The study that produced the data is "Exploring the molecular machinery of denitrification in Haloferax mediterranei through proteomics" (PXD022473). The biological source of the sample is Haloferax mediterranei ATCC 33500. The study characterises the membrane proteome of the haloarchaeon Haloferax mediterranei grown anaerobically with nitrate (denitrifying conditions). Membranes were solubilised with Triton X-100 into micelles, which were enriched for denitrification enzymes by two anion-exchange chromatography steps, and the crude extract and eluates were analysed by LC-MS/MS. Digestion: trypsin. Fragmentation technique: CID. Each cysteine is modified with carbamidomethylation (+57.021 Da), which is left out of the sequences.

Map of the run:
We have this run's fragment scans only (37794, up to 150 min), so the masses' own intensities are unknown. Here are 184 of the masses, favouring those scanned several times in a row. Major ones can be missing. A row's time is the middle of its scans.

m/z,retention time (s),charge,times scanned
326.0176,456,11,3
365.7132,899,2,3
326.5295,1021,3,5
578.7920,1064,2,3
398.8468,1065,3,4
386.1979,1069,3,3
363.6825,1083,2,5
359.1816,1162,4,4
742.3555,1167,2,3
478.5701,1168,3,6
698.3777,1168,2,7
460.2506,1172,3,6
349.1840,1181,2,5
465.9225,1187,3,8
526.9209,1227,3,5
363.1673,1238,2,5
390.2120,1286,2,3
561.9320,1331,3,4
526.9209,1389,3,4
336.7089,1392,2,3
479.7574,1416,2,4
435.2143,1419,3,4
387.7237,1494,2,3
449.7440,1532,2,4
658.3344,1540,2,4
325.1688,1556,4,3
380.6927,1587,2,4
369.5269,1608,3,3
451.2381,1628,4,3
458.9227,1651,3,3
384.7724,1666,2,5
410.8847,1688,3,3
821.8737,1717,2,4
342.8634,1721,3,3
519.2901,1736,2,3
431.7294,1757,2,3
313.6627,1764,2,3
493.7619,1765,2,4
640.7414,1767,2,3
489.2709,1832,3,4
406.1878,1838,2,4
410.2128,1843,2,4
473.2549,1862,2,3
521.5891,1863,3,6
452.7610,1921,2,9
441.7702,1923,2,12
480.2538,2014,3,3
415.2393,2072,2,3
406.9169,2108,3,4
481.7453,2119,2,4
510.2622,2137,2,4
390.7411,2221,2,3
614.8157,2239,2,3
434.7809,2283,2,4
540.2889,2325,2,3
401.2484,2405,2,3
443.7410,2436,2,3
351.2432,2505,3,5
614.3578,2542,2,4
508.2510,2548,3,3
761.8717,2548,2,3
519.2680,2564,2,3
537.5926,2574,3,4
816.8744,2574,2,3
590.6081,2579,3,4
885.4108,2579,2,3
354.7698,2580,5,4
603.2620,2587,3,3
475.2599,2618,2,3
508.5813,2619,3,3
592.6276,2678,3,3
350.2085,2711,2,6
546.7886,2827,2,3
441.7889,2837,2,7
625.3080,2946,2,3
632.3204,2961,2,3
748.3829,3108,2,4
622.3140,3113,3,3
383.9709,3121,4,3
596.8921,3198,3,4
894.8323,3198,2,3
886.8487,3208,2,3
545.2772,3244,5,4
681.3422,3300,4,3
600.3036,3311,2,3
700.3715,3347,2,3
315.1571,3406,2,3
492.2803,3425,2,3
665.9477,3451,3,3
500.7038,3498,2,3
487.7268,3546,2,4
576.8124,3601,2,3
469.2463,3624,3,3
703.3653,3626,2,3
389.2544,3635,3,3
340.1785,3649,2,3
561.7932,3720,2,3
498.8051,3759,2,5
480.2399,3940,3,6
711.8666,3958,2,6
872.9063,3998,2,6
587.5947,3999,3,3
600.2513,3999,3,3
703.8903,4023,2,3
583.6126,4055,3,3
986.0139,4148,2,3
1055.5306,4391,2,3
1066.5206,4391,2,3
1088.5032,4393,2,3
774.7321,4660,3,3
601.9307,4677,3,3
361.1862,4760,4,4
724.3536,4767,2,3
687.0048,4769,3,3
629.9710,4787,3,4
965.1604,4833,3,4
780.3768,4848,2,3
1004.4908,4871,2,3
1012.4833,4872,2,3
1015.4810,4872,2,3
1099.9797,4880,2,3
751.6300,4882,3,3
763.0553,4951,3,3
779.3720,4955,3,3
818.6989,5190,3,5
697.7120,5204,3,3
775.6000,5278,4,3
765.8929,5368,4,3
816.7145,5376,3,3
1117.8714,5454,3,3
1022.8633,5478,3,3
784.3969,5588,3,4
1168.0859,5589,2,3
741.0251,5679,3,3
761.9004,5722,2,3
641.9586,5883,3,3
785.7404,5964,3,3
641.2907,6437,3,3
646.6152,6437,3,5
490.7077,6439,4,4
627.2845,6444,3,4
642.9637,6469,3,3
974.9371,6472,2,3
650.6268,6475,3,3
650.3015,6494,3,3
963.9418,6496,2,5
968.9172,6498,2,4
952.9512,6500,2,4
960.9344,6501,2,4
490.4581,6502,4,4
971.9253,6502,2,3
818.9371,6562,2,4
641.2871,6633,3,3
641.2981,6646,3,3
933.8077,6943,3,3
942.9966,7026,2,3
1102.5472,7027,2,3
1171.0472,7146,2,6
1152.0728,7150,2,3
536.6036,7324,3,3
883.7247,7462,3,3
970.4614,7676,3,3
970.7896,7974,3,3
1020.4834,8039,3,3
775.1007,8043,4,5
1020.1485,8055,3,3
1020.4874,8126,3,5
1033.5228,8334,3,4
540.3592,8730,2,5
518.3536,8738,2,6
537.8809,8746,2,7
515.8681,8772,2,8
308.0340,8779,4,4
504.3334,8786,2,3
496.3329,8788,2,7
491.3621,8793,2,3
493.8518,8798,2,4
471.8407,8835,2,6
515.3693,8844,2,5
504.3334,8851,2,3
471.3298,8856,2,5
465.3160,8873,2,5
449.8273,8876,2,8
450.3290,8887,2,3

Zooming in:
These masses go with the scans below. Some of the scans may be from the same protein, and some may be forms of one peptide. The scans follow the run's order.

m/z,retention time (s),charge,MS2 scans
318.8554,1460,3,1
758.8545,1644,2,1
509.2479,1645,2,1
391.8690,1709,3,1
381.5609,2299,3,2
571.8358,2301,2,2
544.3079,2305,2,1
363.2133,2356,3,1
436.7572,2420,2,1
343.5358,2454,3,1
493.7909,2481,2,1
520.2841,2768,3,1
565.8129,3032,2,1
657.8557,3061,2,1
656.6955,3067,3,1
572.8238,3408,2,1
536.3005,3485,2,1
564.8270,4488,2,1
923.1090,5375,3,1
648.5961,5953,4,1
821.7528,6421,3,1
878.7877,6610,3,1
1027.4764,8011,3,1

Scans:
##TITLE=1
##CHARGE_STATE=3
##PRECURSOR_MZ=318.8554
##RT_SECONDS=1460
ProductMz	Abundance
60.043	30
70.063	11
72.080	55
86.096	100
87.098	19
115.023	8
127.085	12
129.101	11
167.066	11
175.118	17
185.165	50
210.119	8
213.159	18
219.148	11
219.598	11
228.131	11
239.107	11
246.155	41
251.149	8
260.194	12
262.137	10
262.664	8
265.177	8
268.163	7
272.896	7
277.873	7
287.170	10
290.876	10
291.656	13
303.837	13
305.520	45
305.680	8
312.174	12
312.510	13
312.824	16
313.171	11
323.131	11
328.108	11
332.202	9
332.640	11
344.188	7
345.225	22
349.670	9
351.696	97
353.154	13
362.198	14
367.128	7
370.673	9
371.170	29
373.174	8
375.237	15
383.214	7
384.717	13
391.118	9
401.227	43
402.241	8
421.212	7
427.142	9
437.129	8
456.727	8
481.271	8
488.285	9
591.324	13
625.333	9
Assignment: LHTLSGVAR picked at isotope +1, probability 0.45
Source protein: Myosin-cross-reactive antigen (HFX_5113, I3R9N8), if the peptide is right
Ions assigned: 86.096 is imm(L/I), 72.080 is imm(V), 246.155 is y2, 60.043 is imm(S), 345.225 is y3, 175.118 is y1, 591.324 is b6-H2O, 228.131 is GVA internal, 251.149 is b2, 402.241 is y4

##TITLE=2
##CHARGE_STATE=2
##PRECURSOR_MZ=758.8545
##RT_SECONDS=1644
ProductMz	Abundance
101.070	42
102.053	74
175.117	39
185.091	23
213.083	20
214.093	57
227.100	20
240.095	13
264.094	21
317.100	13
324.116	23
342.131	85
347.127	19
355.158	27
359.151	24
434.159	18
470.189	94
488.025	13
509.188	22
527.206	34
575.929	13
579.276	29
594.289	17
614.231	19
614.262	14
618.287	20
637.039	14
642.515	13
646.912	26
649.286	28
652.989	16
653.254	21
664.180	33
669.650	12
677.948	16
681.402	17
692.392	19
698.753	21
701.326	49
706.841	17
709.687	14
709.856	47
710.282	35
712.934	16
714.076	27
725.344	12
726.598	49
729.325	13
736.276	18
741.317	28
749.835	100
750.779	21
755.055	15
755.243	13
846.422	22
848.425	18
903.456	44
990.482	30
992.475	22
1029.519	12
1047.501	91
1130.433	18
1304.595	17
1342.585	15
Assignment: DPEQGSGSDEQLVR, probability 0.99
Source protein: Glycine-rich protein (HFX_1182, I3R3T5)
Ions assigned: 749.835 is parent-H2O²⁺, 470.189 is b4, 1047.501 is y10, 342.131 is b3, 701.326 is y13²⁺, 903.456 is y8, 101.070 is imm(Q), 175.117 is y1, 527.206 is b5, 990.482 is y9, 579.276 is y11-H2O²⁺, 355.158 is PEQ internal, 324.116 is b3-H2O, 185.091 is a2, 509.188 is b5-H2O, 846.422 is y7, 653.254 is b7-H2O, 227.100 is PE internal, 213.083 is b2, 614.231 is b6, 1130.433 is b11, 1304.595 is y12, 1342.585 is b13

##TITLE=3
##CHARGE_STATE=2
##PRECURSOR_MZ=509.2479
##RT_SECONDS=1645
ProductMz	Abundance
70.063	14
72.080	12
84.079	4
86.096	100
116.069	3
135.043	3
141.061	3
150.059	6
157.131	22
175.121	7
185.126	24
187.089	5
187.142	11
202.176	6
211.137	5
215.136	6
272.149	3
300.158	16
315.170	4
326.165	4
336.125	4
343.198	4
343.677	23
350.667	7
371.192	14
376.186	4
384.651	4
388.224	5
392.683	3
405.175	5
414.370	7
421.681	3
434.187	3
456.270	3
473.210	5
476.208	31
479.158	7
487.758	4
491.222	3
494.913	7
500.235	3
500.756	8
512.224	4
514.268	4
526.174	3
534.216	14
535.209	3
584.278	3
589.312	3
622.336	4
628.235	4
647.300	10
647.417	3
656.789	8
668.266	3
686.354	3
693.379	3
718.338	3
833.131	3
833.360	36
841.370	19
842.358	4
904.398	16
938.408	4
Assignment: IADALEDRD, probability 0.99
Source protein: Glycine-rich protein (HFX_1182, I3R3T5)
Ions assigned: 86.096 is imm(L/I), 833.360 is y7, 185.126 is b2, 157.131 is a2, 300.158 is b3, 904.398 is y8, 534.216 is y4, 371.192 is b4, 647.300 is y5, 350.667 is y6-H2O²⁺, 405.175 is y3, 343.198 is a4, 718.338 is y6, 500.235 is parent-H2O²⁺

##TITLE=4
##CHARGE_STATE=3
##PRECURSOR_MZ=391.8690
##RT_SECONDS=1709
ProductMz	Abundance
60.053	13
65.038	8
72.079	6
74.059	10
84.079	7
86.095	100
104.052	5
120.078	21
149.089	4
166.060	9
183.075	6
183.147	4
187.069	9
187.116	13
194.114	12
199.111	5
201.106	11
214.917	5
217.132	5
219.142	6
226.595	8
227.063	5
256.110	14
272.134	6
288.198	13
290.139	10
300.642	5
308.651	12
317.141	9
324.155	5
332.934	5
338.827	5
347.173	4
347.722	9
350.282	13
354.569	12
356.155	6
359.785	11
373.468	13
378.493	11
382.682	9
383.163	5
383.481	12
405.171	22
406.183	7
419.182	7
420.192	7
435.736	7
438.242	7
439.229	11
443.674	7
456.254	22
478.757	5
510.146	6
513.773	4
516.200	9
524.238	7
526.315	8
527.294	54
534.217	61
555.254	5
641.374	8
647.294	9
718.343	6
Relative to scan 3, the neutral mass is about 156.10 Da heavier. Shared peaks include that scan's y3, y4, y5 and y6. Moved by the same mass: that scan's b3 to 456.254 (b4 here), b4 to 527.294 (b5 here).
Assignment: RIADALEDRD, probability 0.90
Source protein: Glycine-rich protein (HFX_1182, I3R3T5)
Ions assigned: 86.095 is imm(L/I), 534.217 is y4, 527.294 is b5, 405.171 is y3, 456.254 is b4, 439.229 is b4-NH3, 516.200 is y4-H2O, 647.294 is y5, 438.242 is b4-H2O, 718.343 is y6, 272.134 is y2-H2O, 324.155 is y5²⁺

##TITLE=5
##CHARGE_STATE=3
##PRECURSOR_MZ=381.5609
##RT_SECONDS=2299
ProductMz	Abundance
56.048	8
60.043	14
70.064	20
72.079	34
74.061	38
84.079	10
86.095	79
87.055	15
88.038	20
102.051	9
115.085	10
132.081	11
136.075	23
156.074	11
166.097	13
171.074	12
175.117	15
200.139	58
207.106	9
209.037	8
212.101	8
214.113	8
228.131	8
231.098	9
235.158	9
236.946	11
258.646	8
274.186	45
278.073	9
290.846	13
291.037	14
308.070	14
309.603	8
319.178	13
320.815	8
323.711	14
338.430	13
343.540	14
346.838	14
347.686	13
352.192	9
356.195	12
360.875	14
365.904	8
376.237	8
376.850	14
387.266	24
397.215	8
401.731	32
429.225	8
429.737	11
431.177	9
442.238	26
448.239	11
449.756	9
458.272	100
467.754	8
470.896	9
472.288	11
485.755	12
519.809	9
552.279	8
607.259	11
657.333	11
Assignment: RLDGTNVLVR, probability 0.98
Source protein: Dihydroxyacetone kinase (dhaK, I3R503)
Ions assigned: 86.095 is imm(L/I), 274.186 is y2, 74.061 is imm(T), 72.079 is imm(V), 442.238 is b4, 387.266 is y3, 88.038 is imm(D), 175.117 is y1, 87.055 is imm(N), 657.333 is b6, 235.158 is y4-NH3²⁺

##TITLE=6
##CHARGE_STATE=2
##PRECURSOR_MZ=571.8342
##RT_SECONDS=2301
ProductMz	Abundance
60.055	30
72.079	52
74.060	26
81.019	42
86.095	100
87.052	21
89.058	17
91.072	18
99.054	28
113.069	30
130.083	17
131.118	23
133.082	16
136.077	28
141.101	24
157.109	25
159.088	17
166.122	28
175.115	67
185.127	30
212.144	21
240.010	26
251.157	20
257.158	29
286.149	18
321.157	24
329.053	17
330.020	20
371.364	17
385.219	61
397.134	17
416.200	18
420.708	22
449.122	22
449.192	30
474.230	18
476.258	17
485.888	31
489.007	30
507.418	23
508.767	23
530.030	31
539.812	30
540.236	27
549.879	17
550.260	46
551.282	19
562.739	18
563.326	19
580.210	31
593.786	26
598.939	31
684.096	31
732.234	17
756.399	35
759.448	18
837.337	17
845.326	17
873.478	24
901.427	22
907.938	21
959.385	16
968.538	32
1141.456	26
Assignment: RLDGTNVLVR, probability 0.90
Source protein: Dihydroxyacetone kinase (dhaK, I3R503)
Ions assigned: 86.095 is imm(L/I), 385.219 is b3, 72.079 is imm(V), 756.399 is b7, 968.538 is b9, 257.158 is y2-NH3, 74.060 is imm(T), 157.109 is y1-H2O, 873.478 is y8, 563.326 is parent-NH3²⁺, 476.258 is b9-NH3²⁺

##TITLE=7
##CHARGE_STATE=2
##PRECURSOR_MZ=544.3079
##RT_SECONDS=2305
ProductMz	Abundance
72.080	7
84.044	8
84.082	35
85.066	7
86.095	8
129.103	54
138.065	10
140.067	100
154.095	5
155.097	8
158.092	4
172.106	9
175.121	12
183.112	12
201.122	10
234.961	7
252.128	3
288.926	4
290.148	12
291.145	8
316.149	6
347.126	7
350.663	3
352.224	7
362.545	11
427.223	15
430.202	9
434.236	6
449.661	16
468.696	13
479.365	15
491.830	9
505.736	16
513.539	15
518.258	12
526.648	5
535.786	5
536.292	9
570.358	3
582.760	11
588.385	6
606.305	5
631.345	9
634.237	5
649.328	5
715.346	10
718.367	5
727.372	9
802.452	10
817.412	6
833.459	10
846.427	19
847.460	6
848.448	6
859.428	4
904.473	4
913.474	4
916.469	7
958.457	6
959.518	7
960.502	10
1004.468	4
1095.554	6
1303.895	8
Assignment: KLQSILDDR, probability 0.90
Source protein: Dihydroxyacetone kinase (dhaK, I3R503)
Ions assigned: 84.082 is imm(K-NH3), 846.427 is y7, 290.148 is y2, 518.258 is y4, 175.121 is y1, 631.345 is y5, 86.095 is imm(L/I), 84.044 is imm(Q-NH3), 959.518 is y8, 535.786 is parent-NH3²⁺, 718.367 is y6, 158.092 is y1-NH3, 570.358 is b5

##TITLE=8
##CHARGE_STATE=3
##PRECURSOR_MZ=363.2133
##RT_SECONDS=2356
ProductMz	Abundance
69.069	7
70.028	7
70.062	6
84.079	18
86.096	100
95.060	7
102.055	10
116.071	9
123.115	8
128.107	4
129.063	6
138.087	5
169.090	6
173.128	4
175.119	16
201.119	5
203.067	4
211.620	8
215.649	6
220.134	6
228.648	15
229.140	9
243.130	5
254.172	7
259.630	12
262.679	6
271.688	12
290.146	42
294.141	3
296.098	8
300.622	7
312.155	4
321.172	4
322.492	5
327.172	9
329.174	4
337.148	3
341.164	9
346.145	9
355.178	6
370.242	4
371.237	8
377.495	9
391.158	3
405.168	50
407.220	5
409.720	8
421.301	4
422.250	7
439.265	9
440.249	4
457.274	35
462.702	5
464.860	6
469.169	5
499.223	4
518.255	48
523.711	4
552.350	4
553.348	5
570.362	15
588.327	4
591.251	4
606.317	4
The same neutral mass as scan 7, in a different charge state. Shared peaks include that scan's b5, y1, y2 and y4.
Assignment: KLQSILDDR, probability 0.90
Source protein: Dihydroxyacetone kinase (dhaK, I3R503)
Ions assigned: 86.096 is imm(L/I), 405.168 is y3, 518.255 is y4, 290.146 is y2, 457.274 is b4, 84.079 is imm(K-NH3), 175.119 is y1, 570.362 is b5, 259.630 is y4²⁺, 439.265 is b4-H2O, 229.140 is b4²⁺, 220.134 is b4-H2O²⁺, 440.249 is b4-NH3, 552.350 is b5-H2O, 370.242 is b3

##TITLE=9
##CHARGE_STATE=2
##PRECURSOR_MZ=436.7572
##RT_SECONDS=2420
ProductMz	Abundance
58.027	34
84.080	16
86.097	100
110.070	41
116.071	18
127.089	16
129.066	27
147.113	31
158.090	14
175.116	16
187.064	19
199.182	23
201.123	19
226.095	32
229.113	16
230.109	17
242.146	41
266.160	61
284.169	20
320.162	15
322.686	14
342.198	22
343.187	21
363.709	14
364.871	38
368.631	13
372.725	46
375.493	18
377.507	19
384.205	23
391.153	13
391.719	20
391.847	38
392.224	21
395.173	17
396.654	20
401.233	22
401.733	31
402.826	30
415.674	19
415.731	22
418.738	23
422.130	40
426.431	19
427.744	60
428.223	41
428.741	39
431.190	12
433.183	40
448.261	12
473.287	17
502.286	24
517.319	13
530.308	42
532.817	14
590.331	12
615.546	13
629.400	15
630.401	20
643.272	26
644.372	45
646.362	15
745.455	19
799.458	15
Assignment: AGTIFVHK, probability 0.98
Source protein: Dihydroxyacetone kinase (dhaK, I3R503)
Ions assigned: 86.097 is imm(L/I), 266.160 is y2-H2O, 427.744 is parent-H2O²⁺, 372.725 is y6²⁺, 530.308 is y4, 110.070 is imm(H), 147.113 is y1, 129.066 is b2, 384.205 is FVH internal, 401.233 is y7²⁺, 392.224 is y7-H2O²⁺, 284.169 is y2, 230.109 is b3, 84.080 is imm(K-NH3)

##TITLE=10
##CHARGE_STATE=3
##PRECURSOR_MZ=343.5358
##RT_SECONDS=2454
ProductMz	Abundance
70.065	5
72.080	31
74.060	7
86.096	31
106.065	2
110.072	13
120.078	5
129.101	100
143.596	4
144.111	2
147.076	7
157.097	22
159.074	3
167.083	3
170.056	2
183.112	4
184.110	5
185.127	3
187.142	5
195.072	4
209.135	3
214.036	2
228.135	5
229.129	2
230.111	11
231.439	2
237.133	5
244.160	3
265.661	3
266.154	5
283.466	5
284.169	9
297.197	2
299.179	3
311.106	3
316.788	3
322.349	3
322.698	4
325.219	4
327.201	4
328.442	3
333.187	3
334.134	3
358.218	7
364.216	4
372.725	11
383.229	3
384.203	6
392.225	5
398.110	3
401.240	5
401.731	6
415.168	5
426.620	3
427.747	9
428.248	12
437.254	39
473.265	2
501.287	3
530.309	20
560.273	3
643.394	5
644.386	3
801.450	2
Compared with scan 9, this peptide measures about 156.09 Da heavier. The peaks in common include scan 9's y2, y4, y6²⁺ and y7²⁺.
Assignment: GVAGTIFVHK, probability 0.99
Source protein: Dihydroxyacetone kinase (dhaK, I3R503)
Ions assigned: 129.101 is a2, 72.080 is imm(V), 86.096 is imm(L/I), 157.097 is b2, 530.309 is y4, 110.072 is imm(H), 372.725 is y6²⁺, 427.747 is y8-H2O²⁺, 284.169 is y2, 74.060 is y1²⁺, 384.203 is FVH internal, 392.225 is y7-H2O²⁺, 228.135 is b3, 401.240 is y7²⁺, 237.133 is VH internal, 643.394 is y5, 120.078 is imm(F), 364.216 is y6-NH3²⁺, 265.661 is y4²⁺, 801.450 is y7

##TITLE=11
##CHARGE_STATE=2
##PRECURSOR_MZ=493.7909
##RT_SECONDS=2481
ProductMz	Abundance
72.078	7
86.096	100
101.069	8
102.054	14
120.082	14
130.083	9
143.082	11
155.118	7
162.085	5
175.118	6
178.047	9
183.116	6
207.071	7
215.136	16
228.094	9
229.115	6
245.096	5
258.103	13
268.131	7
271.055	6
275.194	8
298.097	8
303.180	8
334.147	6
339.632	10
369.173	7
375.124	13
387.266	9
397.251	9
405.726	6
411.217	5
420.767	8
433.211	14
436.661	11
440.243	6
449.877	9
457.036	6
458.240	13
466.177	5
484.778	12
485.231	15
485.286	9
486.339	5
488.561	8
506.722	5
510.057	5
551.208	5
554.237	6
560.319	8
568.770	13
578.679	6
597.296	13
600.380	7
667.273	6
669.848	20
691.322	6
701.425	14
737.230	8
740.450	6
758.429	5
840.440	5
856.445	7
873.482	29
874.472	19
Assignment: LDGTNVLVR, probability 0.90
Source protein: Dihydroxyacetone kinase (dhaK, I3R503)
Ions assigned: 86.096 is imm(L/I), 873.482 is y8, 701.425 is y6, 484.778 is parent-H2O²⁺, 387.266 is y3, 600.380 is y5, 72.078 is imm(V), 369.173 is b4-H2O, 268.131 is b3-H2O, 856.445 is y8-NH3, 229.115 is b2, 740.450 is y7-H2O, 175.118 is y1, 486.339 is y4

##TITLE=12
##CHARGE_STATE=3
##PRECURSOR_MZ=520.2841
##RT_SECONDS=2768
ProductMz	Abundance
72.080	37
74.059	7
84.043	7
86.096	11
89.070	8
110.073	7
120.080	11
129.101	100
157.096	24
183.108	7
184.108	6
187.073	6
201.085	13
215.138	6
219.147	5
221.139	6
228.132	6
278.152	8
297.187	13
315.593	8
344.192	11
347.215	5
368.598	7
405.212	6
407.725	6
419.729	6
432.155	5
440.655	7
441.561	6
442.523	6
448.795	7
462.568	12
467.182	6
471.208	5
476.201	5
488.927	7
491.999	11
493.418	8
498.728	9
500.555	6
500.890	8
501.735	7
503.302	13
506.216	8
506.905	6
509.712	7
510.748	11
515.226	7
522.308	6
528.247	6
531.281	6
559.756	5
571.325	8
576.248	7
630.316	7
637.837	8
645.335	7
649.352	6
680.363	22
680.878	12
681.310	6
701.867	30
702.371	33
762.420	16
Assignment: no reliable match

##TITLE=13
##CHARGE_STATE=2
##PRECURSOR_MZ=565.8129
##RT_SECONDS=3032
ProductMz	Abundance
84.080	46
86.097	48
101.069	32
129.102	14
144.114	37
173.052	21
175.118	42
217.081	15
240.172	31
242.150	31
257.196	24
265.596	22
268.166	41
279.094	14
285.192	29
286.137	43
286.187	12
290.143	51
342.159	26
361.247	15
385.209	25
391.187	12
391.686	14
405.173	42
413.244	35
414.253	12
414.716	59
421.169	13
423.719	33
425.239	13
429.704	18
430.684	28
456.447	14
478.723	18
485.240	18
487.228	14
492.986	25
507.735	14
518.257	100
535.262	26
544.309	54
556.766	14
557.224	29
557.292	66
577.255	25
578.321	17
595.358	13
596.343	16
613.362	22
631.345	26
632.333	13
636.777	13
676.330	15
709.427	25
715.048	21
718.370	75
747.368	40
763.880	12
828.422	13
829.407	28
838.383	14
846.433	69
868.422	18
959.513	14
Against scan 8, the neutral mass is about 42.99 Da heavier. Shared peaks include that scan's y1, y2, y3 and y4. Moved by the same mass: that scan's b3 to 413.244, b5 to 613.362.
Assignment: K[Carbamyl]LQSILDDR, probability 0.90
Source protein: Dihydroxyacetone kinase (dhaK, I3R503)
Ions assigned: 518.257 is y4, 718.370 is y6, 846.433 is y7, 557.292 is parent-NH3²⁺, 414.716 is y7-H2O²⁺, 290.143 is y2, 86.097 is imm(L/I), 405.173 is y3, 175.118 is y1, 268.166 is b2-NH3, 144.114 is a1, 413.244 is b3, 423.719 is y7²⁺, 242.150 is LQ internal, 285.192 is b2, 829.407 is y7-NH3, 631.345 is y5, 709.427 is b6-NH3, 257.196 is a2, 613.362 is b5, 596.343 is b5-NH3, 959.513 is y8, 595.358 is b5-H2O, 828.422 is y7-H2O

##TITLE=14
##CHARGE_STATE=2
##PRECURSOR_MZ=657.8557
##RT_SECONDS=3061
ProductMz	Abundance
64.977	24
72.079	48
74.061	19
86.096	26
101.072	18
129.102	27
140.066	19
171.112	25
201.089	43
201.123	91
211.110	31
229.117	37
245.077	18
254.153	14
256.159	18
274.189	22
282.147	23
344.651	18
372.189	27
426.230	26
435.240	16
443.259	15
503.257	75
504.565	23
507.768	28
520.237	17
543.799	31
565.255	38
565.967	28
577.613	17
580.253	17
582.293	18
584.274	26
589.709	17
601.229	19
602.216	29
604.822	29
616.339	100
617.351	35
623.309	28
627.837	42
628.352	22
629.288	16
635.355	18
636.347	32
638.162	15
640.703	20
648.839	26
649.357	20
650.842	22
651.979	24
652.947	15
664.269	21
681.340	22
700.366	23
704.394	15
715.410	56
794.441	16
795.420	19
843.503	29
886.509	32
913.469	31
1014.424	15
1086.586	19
Assignment: EVAEK[Carbamyl]VIDNVR, probability 0.90
Source protein: Dihydroxyacetone kinase (dhaK, I3R503)
Ions assigned: 616.339 is y5, 201.123 is a2, 503.257 is y4, 715.410 is y6, 72.079 is imm(V), 229.117 is b2, 886.509 is y7, 211.110 is b2-H2O, 543.799 is y9²⁺, 372.189 is AEK[Carbamyl] internal, 648.839 is parent-H2O²⁺, 86.096 is imm(L/I), 282.147 is b3-H2O, 274.189 is y2, 795.420 is b7-NH3, 1086.586 is y9, 582.293 is b5-H2O, 794.441 is b7-H2O, 435.240 is y7-NH3²⁺

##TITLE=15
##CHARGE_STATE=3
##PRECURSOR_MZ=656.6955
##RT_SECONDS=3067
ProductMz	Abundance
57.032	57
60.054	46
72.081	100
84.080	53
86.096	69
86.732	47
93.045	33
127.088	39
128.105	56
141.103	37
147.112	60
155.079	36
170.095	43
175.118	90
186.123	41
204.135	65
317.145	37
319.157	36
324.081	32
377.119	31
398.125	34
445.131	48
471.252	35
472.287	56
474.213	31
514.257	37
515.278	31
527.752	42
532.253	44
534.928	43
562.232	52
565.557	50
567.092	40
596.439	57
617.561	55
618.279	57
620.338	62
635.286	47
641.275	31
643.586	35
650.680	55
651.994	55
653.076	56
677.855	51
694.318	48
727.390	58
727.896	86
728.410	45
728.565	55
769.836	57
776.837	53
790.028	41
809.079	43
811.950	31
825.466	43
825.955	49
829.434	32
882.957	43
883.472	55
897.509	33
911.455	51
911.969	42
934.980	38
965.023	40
Assignment: RLDGTNVLVRDDVPVDGK, probability 0.90
Source protein: Dihydroxyacetone kinase (dhaK, I3R503)
Ions assigned: 72.081 is imm(V), 727.896 is b13²⁺ isotope, 86.096 is imm(L/I), 204.135 is y2, 620.338 is b11²⁺, 147.112 is y1, 727.390 is b13²⁺, 650.680 is parent-H2O³⁺, 84.080 is imm(K-NH3), 677.855 is b12²⁺, 882.957 is b16²⁺, 825.466 is b15²⁺, 186.123 is y2-H2O, 127.088 is b2-NH3²⁺, 319.157 is y3, 515.278 is y5

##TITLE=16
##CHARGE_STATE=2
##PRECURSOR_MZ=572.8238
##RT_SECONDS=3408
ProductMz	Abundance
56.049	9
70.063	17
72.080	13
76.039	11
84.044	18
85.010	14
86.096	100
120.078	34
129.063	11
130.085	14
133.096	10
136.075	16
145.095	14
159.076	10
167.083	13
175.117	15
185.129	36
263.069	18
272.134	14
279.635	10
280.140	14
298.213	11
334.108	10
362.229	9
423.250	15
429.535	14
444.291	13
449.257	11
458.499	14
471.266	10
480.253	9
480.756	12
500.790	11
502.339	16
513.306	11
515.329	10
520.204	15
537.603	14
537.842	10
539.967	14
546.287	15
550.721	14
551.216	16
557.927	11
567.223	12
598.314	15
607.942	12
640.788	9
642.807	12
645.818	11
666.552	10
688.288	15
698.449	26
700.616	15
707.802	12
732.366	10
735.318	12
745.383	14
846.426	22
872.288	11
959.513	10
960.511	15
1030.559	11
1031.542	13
Assignment: LADM[Oxidation]PVLTIR, probability 0.99
Source protein: Stress response protein (uspA, I3R5X2)
Ions assigned: 86.096 is imm(L/I), 185.129 is b2, 698.449 is y6, 70.063 is imm(P), 502.339 is y4, 423.250 is y7²⁺, 960.511 is y8, 175.117 is y1, 1031.542 is y9, 72.080 is imm(V), 480.756 is y8²⁺

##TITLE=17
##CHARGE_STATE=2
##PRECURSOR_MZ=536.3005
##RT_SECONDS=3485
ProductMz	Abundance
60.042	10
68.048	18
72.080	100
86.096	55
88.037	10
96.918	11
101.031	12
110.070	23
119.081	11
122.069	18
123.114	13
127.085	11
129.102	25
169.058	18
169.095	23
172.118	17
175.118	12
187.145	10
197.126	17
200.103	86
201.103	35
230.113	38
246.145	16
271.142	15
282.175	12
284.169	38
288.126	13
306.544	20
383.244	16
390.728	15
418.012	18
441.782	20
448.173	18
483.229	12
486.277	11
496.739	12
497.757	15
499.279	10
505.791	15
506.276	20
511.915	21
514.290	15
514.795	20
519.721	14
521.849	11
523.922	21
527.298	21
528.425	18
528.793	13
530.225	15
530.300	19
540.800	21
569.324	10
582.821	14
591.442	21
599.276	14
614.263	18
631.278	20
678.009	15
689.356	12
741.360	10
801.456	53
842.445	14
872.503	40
Compared with scan 10, this peptide measures about 43.00 Da heavier. The peaks in common include that scan's y2, y4 and y7. Moved by the same mass: scan 10's b2 to 200.103, b3 to 271.142.
Assignment: [Carbamyl]-GVAGTIFVHK, probability 0.75
Source protein: Dihydroxyacetone kinase (dhaK, I3R503), if the peptide is right
Ions assigned: 72.080 is imm(V), 200.103 is b2, 86.096 is imm(L/I), 801.456 is y7, 872.503 is y8, 284.169 is y2, 230.113 is AGT internal, 129.102 is y1-H2O, 110.070 is imm(H), 527.298 is parent-H2O²⁺, 530.300 is y4, 383.244 is y3, 271.142 is b3, 689.356 is b7

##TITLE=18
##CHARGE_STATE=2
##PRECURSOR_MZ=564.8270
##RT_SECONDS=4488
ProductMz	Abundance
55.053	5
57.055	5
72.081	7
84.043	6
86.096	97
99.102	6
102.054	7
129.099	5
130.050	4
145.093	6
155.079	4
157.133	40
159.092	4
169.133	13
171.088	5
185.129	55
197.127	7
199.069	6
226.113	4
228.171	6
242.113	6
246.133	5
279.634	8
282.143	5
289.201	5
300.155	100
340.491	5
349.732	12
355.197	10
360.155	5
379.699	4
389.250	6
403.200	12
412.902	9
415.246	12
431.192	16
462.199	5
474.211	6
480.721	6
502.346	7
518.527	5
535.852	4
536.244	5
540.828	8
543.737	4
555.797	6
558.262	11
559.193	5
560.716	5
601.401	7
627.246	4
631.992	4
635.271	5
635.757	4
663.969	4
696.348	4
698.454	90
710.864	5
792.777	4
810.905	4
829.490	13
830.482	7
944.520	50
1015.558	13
Compared with scan 16, this peptide measures about 15.99 Da lighter. The peaks in common include scan 16's b2 and y6. Moved by the same mass, divided by the ion's charge: scan 16's y7²⁺ to 415.246, y8 to 944.520, y9 to 1015.558.
Assignment: LADMPVLTIR, probability 0.99
Source protein: Stress response protein (uspA, I3R5X2)
Ions assigned: 300.155 is b3, 86.096 is imm(L/I), 698.454 is y6, 185.129 is b2, 944.520 is y8, 157.133 is a2, 431.192 is b4, 1015.558 is y9, 829.490 is y7, 169.133 is PV-CO internal, 403.200 is a4, 349.732 is y6²⁺, 415.246 is y7²⁺, 197.127 is PV internal, 72.081 is imm(V), 601.401 is y5, 389.250 is y3, 282.143 is b3-H2O

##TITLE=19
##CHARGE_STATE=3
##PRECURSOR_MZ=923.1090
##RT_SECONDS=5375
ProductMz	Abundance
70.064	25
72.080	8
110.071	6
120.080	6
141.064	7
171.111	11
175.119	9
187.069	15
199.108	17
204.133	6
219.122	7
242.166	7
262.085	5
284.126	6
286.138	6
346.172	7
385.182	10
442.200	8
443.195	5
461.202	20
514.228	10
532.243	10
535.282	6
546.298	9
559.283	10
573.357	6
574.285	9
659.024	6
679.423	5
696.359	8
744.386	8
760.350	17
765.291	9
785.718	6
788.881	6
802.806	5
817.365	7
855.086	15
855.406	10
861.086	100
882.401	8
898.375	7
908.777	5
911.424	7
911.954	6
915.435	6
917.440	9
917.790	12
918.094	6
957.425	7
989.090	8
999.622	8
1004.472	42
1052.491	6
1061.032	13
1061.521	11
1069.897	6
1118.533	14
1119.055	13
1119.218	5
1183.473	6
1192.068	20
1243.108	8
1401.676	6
Assignment: GEPTFDLGEDEIELGIGIHGEPGTER, probability 0.90
Source protein: Dihydroxyacetone kinase (dhaK, I3R503)
Ions assigned: 861.086 is y24³⁺, 1004.472 is y19²⁺, 70.064 is imm(P), 461.202 is PTFD internal, 1192.068 is y22²⁺, 760.350 is b7, 187.069 is b2, 1118.533 is y21²⁺, 1061.032 is y20²⁺, 532.243 is b5, 514.228 is b5-H2O, 559.283 is y5, 574.285 is y11-H2O²⁺, 917.440 is parent-NH3³⁺, 175.119 is y1, 882.401 is y8, 817.365 is b8, 346.172 is PTF internal, 286.138 is DLG internal, 1052.491 is y10, 120.080 is imm(F), 110.071 is imm(H), 284.126 is b3

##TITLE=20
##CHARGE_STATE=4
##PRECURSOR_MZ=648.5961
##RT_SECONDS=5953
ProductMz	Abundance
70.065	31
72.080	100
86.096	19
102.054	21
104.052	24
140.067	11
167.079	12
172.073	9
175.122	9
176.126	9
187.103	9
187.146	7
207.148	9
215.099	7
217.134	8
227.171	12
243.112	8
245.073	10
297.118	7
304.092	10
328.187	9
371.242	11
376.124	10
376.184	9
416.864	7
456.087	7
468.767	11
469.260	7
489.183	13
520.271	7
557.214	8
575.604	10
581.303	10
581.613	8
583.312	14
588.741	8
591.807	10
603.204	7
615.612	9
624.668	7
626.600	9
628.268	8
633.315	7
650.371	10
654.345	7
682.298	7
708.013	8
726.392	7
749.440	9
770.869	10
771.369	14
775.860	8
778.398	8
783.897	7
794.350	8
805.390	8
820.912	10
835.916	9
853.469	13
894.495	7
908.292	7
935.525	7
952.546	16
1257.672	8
Assignment: KLINEPSAVVDEMLDGMVAAHPVR, probability 0.90
Source protein: Dihydroxyacetone kinase (dhaK, I3R503)
Ions assigned: 72.080 is imm(V), 70.065 is imm(P), 104.052 is imm(M), 86.096 is imm(L/I), 952.546 is b9, 771.369 is y14²⁺ isotope, 583.312 is y11²⁺, 853.469 is b8, 371.242 is y3, 650.371 is y6, 770.869 is y14²⁺, 749.440 is y7, 175.122 is y1, 469.260 is y9²⁺, 935.525 is b9-NH3

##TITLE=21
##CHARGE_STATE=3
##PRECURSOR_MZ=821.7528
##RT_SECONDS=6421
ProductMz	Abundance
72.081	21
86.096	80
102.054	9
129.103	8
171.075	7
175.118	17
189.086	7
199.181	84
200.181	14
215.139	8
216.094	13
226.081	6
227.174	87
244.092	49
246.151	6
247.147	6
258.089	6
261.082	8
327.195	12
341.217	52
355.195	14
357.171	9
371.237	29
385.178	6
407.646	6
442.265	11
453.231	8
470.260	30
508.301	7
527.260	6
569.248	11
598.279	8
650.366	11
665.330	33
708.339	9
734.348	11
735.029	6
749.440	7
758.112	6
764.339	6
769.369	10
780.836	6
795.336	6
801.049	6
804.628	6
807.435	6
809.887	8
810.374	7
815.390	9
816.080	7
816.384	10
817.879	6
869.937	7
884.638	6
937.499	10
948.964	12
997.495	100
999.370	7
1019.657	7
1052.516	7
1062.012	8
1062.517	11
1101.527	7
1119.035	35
Against scan 20, this peptide measures about 128.12 Da lighter. Recurring here: that scan's y1, y3, y6 and y7.
Assignment: LINEPSAVVDEMLDGMVAAHPVR, probability 0.99
Source protein: Dihydroxyacetone kinase (dhaK, I3R503)
Ions assigned: 997.495 is y19²⁺, 227.174 is b2, 199.181 is a2, 86.096 is imm(L/I), 341.217 is b3, 244.092 is NE internal, 1119.035 is y21²⁺, 470.260 is b4, 371.237 is y3, 72.081 is imm(V), 175.118 is y1, 355.195 is PSAV internal, 948.964 is y18²⁺, 1062.517 is y20²⁺ isotope, 650.366 is y6, 442.265 is a4, 937.499 is y9, 102.054 is imm(E), 708.339 is y20³⁺, 453.231 is b4-NH3, 1062.012 is y20²⁺, 816.080 is parent-NH3³⁺, 508.301 is y4, 749.440 is y7, 869.937 is y16²⁺, 1052.516 is y10, 226.081 is NE-H2O internal

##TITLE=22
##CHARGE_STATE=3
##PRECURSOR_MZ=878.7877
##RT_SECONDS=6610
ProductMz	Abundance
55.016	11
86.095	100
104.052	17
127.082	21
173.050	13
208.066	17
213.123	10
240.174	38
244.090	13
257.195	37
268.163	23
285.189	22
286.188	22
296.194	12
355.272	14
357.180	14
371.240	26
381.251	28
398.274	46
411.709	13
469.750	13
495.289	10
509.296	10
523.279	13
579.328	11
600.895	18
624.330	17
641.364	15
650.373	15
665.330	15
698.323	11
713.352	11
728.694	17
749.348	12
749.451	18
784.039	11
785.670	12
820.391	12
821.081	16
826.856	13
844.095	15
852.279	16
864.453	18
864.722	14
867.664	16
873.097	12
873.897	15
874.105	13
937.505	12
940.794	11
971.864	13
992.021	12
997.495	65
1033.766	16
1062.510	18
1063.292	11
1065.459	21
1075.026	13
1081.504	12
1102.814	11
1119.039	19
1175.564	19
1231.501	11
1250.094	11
Assignment: K[Carbamyl]LINEPSAVVDEMLDGMVAAHPVR, probability 0.40
Source protein: Dihydroxyacetone kinase (dhaK, I3R503), if the peptide is right
Ions assigned: 86.095 is imm(L/I), 997.495 is y19²⁺, 398.274 is b3, 257.195 is a2, 381.251 is b3-NH3, 371.240 is y3, 268.163 is b2-NH3, 285.189 is b2, 1119.039 is y21²⁺, 1175.564 is y22²⁺, 749.451 is y7, 104.052 is imm(M), 624.330 is b5-NH3, 650.373 is y6, 641.364 is b5, 244.090 is NE internal, 820.391 is y15²⁺, 873.097 is parent-NH3³⁺, 937.505 is y9, 579.328 is y5, 713.352 is y13²⁺, 495.289 is b4-NH3

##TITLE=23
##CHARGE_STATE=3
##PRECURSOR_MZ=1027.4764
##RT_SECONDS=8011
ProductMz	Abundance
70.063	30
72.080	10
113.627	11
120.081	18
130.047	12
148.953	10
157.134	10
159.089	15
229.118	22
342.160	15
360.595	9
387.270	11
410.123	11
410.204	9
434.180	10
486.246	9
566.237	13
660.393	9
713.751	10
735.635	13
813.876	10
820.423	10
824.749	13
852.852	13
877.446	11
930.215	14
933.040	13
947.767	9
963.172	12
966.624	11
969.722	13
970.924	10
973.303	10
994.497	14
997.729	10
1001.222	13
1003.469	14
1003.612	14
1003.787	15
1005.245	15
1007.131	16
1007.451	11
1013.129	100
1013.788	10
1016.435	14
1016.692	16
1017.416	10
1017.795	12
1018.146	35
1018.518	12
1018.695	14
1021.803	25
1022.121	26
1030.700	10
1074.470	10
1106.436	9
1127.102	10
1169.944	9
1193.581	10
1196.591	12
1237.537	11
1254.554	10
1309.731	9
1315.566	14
Assignment: GIETWDAWVGDYMTSLDMMGCSVSVLR picked at isotope +1, probability 0.60
Source protein: Dihydroxyacetone kinase (dhaK, I3R503), if the peptide is right
Ions assigned: 159.089 is imm(W), 1237.537 is y11-NH3, 877.446 is y8, 387.270 is y3, 820.423 is y7, 72.080 is imm(V), 1254.554 is y11, 660.393 is y6

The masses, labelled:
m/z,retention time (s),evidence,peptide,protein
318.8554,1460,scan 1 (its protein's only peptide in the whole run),LHTLSGVAR picked at isotope +1 (only a guess),"Myosin-cross-reactive antigen (I3R9N8), if the peptide is right (rests on one peptide)"
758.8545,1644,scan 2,DPEQGSGSDEQLVR,Glycine-rich protein (I3R3T5)
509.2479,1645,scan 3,IADALEDRD,Glycine-rich protein (I3R3T5)
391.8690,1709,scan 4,RIADALEDRD,Glycine-rich protein (I3R3T5)
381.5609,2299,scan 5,RLDGTNVLVR,dhaK
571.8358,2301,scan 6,RLDGTNVLVR,dhaK
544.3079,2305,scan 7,KLQSILDDR,dhaK
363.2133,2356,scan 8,KLQSILDDR,dhaK
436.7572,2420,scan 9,AGTIFVHK,dhaK
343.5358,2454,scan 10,GVAGTIFVHK,dhaK
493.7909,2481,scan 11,LDGTNVLVR,dhaK
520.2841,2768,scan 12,unlabelled,-
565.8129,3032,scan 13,K[Carbamyl]LQSILDDR,dhaK
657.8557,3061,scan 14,EVAEK[Carbamyl]VIDNVR,dhaK
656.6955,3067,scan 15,RLDGTNVLVRDDVPVDGK,dhaK
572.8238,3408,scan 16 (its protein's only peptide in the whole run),LADM[Oxidation]PVLTIR,uspA (rests on one peptide)
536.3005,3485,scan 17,[Carbamyl]-GVAGTIFVHK (uncertain),"dhaK, if the peptide is right"
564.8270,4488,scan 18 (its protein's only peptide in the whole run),LADMPVLTIR,uspA (rests on one peptide)
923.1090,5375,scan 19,GEPTFDLGEDEIELGIGIHGEPGTER,dhaK
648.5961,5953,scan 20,KLINEPSAVVDEMLDGMVAAHPVR,dhaK
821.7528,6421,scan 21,LINEPSAVVDEMLDGMVAAHPVR,dhaK
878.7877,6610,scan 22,K[Carbamyl]LINEPSAVVDEMLDGMVAAHPVR (only a guess),"dhaK, if the peptide is right"
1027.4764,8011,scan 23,GIETWDAWVGDYMTSLDMMGCSVSVLR picked at isotope +1 (uncertain),"dhaK, if the peptide is right"

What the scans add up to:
- Scans 2, 3 and 4: 3 peptides of Glycine-rich protein (HFX_1182, I3R3T5). These scans cover residues 98-111 and 129-138 of its 138 residues.
- Scans 5, 6, 7, 8, 9, 10, 11, 13, 14, 15, 19, 20 and 21: 10 peptides of Dihydroxyacetone kinase (dhaK, I3R503). These scans cover residues 3-44, 148-157, 174-184, 199-224 and 274-282 of its 331 residues. Scans 17, 22 and 23 may belong here too.